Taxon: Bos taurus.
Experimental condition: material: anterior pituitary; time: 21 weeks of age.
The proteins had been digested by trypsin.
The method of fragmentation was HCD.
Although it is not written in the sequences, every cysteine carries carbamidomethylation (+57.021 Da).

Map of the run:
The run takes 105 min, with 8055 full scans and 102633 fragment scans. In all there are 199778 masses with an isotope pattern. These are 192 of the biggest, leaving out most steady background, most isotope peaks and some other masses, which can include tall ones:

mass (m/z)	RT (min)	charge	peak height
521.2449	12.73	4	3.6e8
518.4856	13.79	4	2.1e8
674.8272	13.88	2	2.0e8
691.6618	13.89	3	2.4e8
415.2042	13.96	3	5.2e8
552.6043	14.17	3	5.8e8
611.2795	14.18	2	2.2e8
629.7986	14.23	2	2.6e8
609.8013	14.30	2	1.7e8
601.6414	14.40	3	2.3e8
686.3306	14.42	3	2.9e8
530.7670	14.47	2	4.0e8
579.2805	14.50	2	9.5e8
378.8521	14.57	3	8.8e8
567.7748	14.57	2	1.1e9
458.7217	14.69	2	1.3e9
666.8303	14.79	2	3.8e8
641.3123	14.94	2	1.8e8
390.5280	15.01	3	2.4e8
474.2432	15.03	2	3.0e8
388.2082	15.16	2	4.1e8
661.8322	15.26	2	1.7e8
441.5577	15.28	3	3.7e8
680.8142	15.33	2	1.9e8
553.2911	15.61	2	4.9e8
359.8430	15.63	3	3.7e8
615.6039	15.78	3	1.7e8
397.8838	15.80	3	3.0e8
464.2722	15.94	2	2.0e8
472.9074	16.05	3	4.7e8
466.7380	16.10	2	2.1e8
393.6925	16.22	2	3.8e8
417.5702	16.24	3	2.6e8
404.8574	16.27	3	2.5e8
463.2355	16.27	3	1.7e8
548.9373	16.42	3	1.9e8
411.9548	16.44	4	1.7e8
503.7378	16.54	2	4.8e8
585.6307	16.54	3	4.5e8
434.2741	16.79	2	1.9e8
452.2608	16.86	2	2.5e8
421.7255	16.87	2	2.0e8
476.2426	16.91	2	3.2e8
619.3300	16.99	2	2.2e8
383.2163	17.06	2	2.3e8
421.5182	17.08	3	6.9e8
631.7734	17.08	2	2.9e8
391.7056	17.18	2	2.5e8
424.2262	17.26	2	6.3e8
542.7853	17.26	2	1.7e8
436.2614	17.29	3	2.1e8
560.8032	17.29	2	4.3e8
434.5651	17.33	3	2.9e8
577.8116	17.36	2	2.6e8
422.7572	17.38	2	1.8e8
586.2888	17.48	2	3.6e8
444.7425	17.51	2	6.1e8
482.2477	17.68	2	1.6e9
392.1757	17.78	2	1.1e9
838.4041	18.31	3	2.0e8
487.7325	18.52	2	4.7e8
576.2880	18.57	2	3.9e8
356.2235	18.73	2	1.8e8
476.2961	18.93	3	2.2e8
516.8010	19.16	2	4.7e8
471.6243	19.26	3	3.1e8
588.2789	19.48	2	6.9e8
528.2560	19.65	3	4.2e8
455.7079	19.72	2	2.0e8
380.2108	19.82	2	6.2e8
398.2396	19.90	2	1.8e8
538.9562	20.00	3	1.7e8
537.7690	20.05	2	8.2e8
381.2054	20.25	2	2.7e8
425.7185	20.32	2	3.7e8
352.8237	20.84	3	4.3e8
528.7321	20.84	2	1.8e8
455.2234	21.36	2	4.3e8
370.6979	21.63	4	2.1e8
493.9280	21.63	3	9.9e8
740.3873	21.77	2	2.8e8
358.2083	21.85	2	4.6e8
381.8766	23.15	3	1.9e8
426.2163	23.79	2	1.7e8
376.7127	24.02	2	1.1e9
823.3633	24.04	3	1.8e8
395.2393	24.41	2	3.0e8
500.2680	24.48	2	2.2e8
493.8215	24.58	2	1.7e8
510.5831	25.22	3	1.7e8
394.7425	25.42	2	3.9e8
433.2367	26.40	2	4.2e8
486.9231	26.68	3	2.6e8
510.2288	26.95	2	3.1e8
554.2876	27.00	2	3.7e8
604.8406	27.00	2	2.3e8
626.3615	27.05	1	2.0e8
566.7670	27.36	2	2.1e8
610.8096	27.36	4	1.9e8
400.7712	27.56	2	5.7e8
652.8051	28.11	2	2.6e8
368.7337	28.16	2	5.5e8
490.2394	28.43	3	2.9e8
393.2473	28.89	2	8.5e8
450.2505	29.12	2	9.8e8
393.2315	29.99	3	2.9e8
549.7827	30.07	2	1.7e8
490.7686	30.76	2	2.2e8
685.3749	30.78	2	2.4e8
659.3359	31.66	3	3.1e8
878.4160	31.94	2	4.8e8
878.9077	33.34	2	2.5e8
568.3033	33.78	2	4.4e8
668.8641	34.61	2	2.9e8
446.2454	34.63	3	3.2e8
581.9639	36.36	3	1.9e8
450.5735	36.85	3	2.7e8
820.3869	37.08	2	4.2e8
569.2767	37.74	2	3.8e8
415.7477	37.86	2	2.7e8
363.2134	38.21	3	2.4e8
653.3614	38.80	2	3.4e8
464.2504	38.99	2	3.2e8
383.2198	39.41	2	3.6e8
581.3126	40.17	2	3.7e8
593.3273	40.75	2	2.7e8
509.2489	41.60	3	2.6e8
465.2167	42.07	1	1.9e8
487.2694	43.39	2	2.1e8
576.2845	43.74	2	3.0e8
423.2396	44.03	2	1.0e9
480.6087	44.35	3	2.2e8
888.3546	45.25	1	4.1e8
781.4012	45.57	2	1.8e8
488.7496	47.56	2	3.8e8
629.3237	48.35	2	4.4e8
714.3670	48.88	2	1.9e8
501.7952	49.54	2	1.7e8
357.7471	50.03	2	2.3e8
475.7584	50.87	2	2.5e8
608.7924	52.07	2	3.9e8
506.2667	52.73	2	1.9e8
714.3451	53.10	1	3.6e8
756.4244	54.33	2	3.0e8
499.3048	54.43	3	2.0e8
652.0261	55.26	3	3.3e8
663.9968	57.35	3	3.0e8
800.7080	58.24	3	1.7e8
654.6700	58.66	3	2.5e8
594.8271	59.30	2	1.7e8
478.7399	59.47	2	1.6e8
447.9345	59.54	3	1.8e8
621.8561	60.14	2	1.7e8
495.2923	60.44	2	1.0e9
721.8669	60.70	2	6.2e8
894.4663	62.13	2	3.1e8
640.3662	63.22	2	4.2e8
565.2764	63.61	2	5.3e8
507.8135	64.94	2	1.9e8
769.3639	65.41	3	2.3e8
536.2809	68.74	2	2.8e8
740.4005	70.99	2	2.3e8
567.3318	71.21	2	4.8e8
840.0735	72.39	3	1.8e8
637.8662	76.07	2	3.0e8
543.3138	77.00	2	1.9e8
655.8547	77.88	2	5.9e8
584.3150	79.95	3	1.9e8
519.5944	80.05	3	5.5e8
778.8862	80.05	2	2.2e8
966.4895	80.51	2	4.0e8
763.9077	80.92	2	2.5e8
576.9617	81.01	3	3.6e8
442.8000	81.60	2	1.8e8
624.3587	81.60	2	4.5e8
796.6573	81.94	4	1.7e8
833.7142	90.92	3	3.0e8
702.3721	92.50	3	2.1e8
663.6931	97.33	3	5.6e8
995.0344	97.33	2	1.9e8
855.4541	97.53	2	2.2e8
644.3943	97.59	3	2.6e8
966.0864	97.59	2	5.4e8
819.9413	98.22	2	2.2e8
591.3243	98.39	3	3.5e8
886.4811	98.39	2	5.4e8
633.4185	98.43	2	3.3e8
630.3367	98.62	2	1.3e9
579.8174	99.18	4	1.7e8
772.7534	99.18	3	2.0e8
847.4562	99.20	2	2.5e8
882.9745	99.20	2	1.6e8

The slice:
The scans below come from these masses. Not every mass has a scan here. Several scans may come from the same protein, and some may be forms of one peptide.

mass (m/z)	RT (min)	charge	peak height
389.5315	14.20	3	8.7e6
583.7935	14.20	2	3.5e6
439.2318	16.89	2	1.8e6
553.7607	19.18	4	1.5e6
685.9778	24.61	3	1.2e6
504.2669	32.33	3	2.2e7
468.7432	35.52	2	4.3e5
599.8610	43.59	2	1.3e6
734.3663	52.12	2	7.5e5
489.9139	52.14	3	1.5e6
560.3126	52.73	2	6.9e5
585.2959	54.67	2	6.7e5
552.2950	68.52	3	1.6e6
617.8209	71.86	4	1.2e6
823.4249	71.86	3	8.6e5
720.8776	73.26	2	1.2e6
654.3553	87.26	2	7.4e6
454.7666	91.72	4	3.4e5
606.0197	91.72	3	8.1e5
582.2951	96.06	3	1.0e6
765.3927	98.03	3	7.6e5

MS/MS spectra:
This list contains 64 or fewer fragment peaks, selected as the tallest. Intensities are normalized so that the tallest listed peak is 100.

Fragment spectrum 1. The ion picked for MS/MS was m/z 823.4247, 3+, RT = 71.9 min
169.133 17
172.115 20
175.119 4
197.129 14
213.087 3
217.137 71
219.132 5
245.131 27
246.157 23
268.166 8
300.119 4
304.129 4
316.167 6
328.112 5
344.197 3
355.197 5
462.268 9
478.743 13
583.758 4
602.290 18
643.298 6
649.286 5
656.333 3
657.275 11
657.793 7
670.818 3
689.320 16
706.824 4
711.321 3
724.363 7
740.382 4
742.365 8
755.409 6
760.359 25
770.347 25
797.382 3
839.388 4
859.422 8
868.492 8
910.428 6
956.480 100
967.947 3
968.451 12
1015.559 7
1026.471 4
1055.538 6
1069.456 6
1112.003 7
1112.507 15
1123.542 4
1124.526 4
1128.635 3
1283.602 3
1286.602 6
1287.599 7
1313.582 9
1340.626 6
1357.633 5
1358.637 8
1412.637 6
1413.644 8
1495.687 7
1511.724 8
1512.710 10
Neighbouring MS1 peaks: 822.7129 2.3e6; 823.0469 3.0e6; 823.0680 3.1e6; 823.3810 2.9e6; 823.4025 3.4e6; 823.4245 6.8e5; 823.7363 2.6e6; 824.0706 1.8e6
Ranking:
* RLAAEDVIFIGPDTHAIQAMGDK, probability 90%
Peak labels:
868.492: b8
1015.559: b9
1055.538: y20-18^2+
1340.626: y13
755.409: b7
649.286: y6
1283.602: y12
670.818: y13^2+
656.333: b6
1128.635: b10
Likely also present: FNEEHIPDSPFVVPVASPSGDAR (3+), giving y1 175.119, y2 246.157, y6 602.290, y7 689.320, y8 760.359, b6 770.347, y9 859.422, y10 956.480, b9 1069.456, b11 1313.582, b13 1511.724

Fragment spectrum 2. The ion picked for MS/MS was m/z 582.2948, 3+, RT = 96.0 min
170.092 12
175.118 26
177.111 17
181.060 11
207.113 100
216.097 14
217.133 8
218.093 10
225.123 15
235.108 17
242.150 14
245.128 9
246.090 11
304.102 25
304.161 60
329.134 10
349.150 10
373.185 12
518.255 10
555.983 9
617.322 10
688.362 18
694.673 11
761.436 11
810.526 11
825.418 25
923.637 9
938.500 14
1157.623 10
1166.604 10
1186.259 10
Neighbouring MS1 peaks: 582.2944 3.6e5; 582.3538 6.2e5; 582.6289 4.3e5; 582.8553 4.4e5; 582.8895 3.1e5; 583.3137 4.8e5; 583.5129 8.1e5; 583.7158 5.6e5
Ranking:
* AYNMVDIIHAVVDER, probability 99%
Peak labels:
207.113: a2
304.161: y2
175.118: y1
825.418: y7
688.362: y6
235.108: b2
938.500: y8
246.090: int. NM
1166.604: y10
218.093: int. NM-28
518.255: y4
617.322: y5
349.150: b3

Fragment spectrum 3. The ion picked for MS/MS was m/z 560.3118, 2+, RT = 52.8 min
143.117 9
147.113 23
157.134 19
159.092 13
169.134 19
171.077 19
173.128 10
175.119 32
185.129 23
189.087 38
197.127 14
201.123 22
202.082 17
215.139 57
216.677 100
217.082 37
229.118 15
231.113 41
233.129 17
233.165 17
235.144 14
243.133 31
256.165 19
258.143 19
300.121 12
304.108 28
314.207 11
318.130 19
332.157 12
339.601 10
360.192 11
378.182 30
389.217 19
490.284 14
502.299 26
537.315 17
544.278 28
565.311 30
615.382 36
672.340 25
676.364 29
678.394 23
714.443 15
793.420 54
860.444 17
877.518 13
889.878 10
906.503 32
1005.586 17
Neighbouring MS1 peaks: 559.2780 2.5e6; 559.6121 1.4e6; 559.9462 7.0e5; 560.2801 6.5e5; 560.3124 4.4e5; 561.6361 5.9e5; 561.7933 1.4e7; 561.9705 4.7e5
Ranking:
* NQYVLNIQK, probability 99%
Peak labels:
615.382: y5
378.182: a3
502.299: y4
147.113: y1
258.143: y2-17
1005.586: y8
714.443: y6
877.518: y7

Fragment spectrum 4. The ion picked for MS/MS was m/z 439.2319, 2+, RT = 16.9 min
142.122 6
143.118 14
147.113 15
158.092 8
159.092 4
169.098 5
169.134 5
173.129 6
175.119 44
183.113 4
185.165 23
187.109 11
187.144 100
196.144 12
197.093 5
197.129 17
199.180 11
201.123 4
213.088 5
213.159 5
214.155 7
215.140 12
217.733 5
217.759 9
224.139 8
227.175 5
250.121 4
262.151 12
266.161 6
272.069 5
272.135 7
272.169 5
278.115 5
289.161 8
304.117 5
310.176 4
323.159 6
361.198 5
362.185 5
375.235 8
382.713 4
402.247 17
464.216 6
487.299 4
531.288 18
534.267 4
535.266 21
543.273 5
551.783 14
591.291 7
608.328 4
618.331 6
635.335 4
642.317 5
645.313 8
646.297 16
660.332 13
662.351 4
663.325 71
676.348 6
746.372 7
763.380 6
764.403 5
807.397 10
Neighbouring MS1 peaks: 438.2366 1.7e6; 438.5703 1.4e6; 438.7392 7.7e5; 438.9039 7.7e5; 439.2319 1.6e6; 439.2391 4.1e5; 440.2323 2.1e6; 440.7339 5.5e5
Ranking:
* TIQCLSR, probability 98%
Peak labels:
187.144: a2
663.325: y5
175.119: y1
535.266: y4
197.129: b2-18
646.297: y5-17
262.151: y2
215.140: b2
645.313: y5-18
158.092: y1-17
375.235: y3
323.159: y5-18^2+
173.129: int. LS-28
183.113: int. LS-18
201.123: int. LS

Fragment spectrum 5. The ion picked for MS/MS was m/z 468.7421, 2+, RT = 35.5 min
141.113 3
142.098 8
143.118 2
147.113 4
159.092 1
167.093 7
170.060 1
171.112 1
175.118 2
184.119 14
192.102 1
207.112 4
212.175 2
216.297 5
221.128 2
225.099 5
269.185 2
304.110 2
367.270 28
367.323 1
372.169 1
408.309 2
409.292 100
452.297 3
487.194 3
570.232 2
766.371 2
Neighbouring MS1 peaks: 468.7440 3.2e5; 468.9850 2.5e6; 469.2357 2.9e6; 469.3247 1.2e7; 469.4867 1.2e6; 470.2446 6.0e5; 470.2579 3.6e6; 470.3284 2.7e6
Ranking: not identified

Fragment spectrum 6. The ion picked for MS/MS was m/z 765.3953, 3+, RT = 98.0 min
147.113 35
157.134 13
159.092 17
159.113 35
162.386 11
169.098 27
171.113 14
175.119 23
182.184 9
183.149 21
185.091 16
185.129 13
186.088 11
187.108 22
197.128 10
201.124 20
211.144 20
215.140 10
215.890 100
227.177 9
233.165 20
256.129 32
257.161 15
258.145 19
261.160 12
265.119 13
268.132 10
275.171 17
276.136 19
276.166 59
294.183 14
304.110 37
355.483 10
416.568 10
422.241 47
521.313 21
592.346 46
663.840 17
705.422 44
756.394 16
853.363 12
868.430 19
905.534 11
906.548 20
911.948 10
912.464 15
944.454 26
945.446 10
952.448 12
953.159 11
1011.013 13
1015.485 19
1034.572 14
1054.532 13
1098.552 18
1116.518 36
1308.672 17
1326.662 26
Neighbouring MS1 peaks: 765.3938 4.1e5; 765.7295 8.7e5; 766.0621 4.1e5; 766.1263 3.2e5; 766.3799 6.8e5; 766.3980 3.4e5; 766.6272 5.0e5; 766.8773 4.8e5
Ranking:
* VSSPTETERCIESLIAVFQK, probability 99%
Peak labels:
422.241: y3
592.346: y5
705.422: y6
159.113: a2
147.113: y1
256.129: b3-18
169.098: b2-18
187.108: b2
521.313: y4
258.145: y2-17
275.171: y2
257.161: y2-18
1034.572: y9
1011.013: y17^2+
1054.532: y18^2+
261.160: y4^2+
905.534: y8

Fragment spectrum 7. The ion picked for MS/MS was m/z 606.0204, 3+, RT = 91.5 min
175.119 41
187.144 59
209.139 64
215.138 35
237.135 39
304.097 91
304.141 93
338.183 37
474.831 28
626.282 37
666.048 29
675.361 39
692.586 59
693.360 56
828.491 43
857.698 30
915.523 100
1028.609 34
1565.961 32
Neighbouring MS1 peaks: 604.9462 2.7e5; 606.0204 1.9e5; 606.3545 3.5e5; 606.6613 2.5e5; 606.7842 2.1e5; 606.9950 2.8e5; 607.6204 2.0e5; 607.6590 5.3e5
Ranking:
* HVTVTHLLSGLEQILR, probability 90%
Peak labels:
915.523: y8
209.139: a2
828.491: y7
175.119: y1
237.135: b2
675.361: b6
338.183: b3
1028.609: y9

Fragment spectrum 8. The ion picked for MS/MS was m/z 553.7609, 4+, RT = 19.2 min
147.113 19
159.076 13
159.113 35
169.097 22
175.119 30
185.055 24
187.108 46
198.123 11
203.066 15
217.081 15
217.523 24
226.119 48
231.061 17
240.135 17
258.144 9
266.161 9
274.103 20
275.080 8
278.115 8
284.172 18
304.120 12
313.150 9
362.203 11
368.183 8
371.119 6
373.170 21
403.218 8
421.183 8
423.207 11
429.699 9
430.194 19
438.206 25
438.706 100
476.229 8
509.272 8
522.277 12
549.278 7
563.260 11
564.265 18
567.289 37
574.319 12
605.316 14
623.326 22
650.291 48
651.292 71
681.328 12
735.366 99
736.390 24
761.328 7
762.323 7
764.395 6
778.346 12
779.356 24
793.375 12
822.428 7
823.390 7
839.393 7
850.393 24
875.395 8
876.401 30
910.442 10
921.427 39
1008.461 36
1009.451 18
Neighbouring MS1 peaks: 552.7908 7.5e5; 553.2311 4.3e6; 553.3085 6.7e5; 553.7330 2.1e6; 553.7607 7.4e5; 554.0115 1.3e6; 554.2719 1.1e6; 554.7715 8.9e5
Ranking:
* RHEVTICNYEASANPADHK, probability 99%
Peak labels:
650.291: y12-17^2+
567.289: y5
623.326: b5
147.113: y1
284.172: y2
605.316: b5-18
522.277: b4
681.328: y6
423.207: b3
910.442: y9
266.161: y2-18
549.278: y5-18
839.393: y8

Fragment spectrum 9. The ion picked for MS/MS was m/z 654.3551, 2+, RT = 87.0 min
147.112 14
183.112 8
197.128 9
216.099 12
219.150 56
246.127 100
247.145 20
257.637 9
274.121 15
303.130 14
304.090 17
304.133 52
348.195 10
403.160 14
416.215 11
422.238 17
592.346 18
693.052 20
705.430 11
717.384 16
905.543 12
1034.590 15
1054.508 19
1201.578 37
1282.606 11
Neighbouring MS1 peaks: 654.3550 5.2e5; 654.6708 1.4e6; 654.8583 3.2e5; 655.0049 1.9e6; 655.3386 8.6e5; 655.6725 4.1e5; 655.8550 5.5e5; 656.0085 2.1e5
Against scan 6, the neutral mass is about 986.47 Da lighter. Shared peaks include that scan's y1, y3, y5, y6, y8 and y9.
Ranking:
* CIESLIAVFQK, probability 99%
Peak labels:
246.127: a2
219.150: int. VF-28
247.145: int. VF
592.346: y5
422.238: y3
1034.590: y9
274.121: b2
147.112: y1
403.160: b3
905.543: y8
705.430: y6

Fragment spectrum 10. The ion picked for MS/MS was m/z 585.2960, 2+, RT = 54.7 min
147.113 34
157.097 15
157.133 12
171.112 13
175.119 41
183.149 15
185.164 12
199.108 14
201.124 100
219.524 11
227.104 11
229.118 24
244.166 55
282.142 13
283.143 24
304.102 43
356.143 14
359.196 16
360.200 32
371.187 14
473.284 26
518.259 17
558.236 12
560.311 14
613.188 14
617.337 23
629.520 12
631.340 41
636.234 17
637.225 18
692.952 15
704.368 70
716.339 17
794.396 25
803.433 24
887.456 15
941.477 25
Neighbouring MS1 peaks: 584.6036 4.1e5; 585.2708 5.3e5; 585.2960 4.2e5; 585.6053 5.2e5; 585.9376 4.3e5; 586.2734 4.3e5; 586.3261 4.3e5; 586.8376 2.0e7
Ranking:
* DIFYLENQK, probability 99%
Peak labels:
201.124: a2
631.340: y5
147.113: y1
794.396: y6
941.477: y7
229.118: b2
518.259: y4

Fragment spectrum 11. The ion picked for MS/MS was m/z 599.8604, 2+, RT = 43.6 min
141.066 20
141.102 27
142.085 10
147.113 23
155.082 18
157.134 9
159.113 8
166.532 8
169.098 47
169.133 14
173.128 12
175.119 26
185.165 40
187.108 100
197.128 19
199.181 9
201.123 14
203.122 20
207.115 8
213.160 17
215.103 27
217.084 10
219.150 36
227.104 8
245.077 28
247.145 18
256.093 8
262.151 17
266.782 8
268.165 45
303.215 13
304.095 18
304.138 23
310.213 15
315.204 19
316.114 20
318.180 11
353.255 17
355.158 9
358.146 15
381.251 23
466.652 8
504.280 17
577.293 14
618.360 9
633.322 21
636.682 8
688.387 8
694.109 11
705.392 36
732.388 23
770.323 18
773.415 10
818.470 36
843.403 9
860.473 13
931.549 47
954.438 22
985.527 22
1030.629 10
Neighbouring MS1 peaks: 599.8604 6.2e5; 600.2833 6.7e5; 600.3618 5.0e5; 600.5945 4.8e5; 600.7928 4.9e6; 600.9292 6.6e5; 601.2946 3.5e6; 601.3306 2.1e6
Ranking:
* APVLLSSLDRK, probability 99%
Peak labels:
169.098: b2
268.165: b3
705.392: y6
818.470: y7
141.102: a2
381.251: b4
147.113: y1
353.255: a4
310.213: int. PVL
303.215: y2
1030.629: y9
618.360: y5

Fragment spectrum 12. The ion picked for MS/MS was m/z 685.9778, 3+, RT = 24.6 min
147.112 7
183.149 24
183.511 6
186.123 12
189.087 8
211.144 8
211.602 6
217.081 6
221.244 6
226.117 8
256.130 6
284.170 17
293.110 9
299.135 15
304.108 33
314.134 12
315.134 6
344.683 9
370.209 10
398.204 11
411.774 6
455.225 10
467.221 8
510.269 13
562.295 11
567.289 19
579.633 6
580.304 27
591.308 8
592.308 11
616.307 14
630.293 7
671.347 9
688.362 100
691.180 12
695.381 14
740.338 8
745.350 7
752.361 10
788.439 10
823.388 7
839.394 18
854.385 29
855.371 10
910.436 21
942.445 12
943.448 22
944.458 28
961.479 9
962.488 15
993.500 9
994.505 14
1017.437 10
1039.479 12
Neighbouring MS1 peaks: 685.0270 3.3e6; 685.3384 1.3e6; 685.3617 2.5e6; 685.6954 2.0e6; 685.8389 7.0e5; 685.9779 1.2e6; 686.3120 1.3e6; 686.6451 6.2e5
Relative to scan 8, this peptide measures about 156.10 Da lighter. Recurring here: that scan's y1, y2, y5, y8 and y9. Shifted by that mass: that scan's b5 to 467.221 (b4 here).
Ranking:
* HEVTICNYEASANPADHK, probability 99%
Peak labels:
854.385: b7
580.304: b5
910.436: y9
567.289: y5
839.394: y8
284.170: y2
1039.479: y10
562.295: b5-18
752.361: y7
1017.437: b8
740.338: b6
467.221: b4
147.112: y1

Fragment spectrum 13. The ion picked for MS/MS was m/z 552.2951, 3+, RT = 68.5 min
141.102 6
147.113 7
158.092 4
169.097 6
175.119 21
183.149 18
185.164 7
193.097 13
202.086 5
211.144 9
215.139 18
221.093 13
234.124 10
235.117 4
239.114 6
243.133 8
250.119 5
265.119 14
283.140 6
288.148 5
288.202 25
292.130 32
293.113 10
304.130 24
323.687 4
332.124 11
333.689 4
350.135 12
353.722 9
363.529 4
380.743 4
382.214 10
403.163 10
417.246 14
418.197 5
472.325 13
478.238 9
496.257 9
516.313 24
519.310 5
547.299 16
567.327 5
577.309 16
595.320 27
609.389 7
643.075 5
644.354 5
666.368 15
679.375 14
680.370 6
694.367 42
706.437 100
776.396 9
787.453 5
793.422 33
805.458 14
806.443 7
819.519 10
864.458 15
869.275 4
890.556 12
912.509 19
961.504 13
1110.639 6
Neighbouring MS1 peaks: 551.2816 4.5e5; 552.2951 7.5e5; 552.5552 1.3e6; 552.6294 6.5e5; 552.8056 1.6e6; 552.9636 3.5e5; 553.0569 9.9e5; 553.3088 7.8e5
Ranking:
* GRYGLFPANYVELR, probability 99%
Peak labels:
694.367: b6
793.422: y6
288.202: y2
516.313: y4
175.119: y1
547.299: b5
666.368: a6
864.458: y7
417.246: y3
679.375: y5
961.504: y8
776.396: y6-17
283.140: int. PAN
158.092: y1-17

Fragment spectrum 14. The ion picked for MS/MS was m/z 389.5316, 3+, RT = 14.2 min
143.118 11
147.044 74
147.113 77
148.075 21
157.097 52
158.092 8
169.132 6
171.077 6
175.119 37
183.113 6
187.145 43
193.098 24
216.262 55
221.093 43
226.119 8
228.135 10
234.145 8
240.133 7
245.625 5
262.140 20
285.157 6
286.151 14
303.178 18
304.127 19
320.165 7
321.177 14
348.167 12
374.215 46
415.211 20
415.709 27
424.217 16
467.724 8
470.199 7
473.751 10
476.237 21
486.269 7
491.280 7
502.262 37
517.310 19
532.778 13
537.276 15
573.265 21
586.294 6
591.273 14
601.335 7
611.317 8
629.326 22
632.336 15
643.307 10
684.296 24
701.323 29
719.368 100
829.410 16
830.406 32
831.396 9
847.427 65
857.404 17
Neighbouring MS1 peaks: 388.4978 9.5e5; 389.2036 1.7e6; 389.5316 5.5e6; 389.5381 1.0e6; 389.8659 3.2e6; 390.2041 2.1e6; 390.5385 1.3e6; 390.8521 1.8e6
Ranking:
* YGVQSDRVDK, probability 99%
Peak labels:
719.368: y6
147.113: y1
847.427: y7
157.097: int. GV
221.093: b2
502.262: y9^2+
830.406: y7-17
193.098: a2
415.211: y7-18^2+
262.140: y2
517.310: y4
424.217: y7^2+
829.410: y7-18
632.336: y5
228.135: int. VQ
473.751: y8^2+
285.157: int. GVQ

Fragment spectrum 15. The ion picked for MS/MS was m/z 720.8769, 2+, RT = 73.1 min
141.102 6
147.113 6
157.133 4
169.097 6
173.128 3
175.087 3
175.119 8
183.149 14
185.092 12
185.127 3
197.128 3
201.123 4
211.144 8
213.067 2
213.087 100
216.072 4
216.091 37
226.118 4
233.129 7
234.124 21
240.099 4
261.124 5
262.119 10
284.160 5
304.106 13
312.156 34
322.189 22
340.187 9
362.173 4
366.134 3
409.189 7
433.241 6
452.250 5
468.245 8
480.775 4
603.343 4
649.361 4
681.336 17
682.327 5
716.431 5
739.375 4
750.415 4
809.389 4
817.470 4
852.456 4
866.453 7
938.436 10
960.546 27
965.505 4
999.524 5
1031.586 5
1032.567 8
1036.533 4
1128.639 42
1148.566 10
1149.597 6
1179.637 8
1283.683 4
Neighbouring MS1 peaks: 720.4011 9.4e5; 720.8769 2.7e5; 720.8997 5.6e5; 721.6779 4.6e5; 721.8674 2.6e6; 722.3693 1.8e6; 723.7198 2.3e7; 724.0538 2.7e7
Ranking:
* NFFSQTLGLGTQK, probability 99%
Peak labels:
234.124: a2
1148.566: b11-18
262.119: b2
1032.567: y10
1179.637: y11
409.189: b3
147.113: y1
433.241: y4
716.431: y7
603.343: y6
817.470: y8

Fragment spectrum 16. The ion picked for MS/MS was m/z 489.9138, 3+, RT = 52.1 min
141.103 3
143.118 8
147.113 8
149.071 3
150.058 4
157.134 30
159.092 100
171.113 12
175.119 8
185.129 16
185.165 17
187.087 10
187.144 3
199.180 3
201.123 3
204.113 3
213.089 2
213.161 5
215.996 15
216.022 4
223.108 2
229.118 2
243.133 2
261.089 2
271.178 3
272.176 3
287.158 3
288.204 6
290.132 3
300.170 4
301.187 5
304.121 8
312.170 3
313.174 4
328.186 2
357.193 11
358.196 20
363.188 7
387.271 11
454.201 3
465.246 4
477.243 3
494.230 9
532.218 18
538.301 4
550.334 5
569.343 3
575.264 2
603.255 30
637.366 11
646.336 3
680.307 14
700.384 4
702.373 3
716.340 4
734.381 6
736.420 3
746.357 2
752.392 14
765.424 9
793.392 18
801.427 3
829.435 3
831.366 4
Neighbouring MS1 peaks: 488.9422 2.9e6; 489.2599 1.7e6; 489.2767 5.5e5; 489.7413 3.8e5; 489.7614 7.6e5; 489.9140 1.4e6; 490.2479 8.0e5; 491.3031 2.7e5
Ranking:
* RMEDALDSYVIR, probability 99%
Peak labels:
603.255: b5
532.218: b4
752.392: y6
387.271: y3
637.366: y5
175.119: y1
734.381: y6-18
288.204: y2
550.334: y4
716.340: b6
831.366: b7
271.178: y2-17
575.264: a5

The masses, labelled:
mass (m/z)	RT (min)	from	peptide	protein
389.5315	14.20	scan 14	YGVQSDRVDK	CTTN
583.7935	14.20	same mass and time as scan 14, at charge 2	YGVQSDRVDK	CTTN
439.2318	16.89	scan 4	TIQCLSR	PCCA
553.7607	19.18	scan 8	RHEVTICNYEASANPADHK	PITHD1
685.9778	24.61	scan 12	HEVTICNYEASANPADHK	PITHD1
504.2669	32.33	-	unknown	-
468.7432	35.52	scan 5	unknown	-
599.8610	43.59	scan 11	APVLLSSLDRK	PTGFRN
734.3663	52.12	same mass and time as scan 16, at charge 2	RMEDALDSYVIR	PCCA
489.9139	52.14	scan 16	RMEDALDSYVIR	PCCA
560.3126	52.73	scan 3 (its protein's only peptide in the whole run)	NQYVLNIQK	TRDV4 (rests on one peptide)
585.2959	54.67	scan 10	DIFYLENQK	PHAX
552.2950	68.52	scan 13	GRYGLFPANYVELR	CTTN
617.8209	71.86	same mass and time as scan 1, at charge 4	RLAAEDVIFIGPDTHAIQAMGDK	PCCA
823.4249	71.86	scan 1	RLAAEDVIFIGPDTHAIQAMGDK	PCCA
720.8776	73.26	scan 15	NFFSQTLGLGTQK	SIRT2
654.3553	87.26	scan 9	CIESLIAVFQK	S100A11
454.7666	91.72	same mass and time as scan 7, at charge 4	HVTVTHLLSGLEQILR	ADGRE5
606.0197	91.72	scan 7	HVTVTHLLSGLEQILR	ADGRE5
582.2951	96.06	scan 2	AYNMVDIIHAVVDER	PCCB
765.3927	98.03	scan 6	VSSPTETERCIESLIAVFQK	S100A11

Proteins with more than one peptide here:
- Scans 1, 4 and 16: 3 peptides of Propionyl-CoA carboxylase alpha chain, mitochondrial (PCCA, A0A3Q1LYL5). These scans cover residues 155-177, 465-476 and 615-621 of its 750 residues.
- Scans 6 and 9: 2 peptides of Protein S100 (S100A11, A0ABI0NLF3). These scans cover residues 43-62 of its 142 residues.
- Scans 8 and 12: 2 peptides of PITH domain-containing protein 1 (PITHD1, A5PK88). These scans cover residues 181-199 of its 211 residues.
- Scans 13 and 14: 2 peptides of Src substrate cortactin (CTTN, Q1RMR3). These scans cover residues 162-171 and 524-537 of its 538 residues.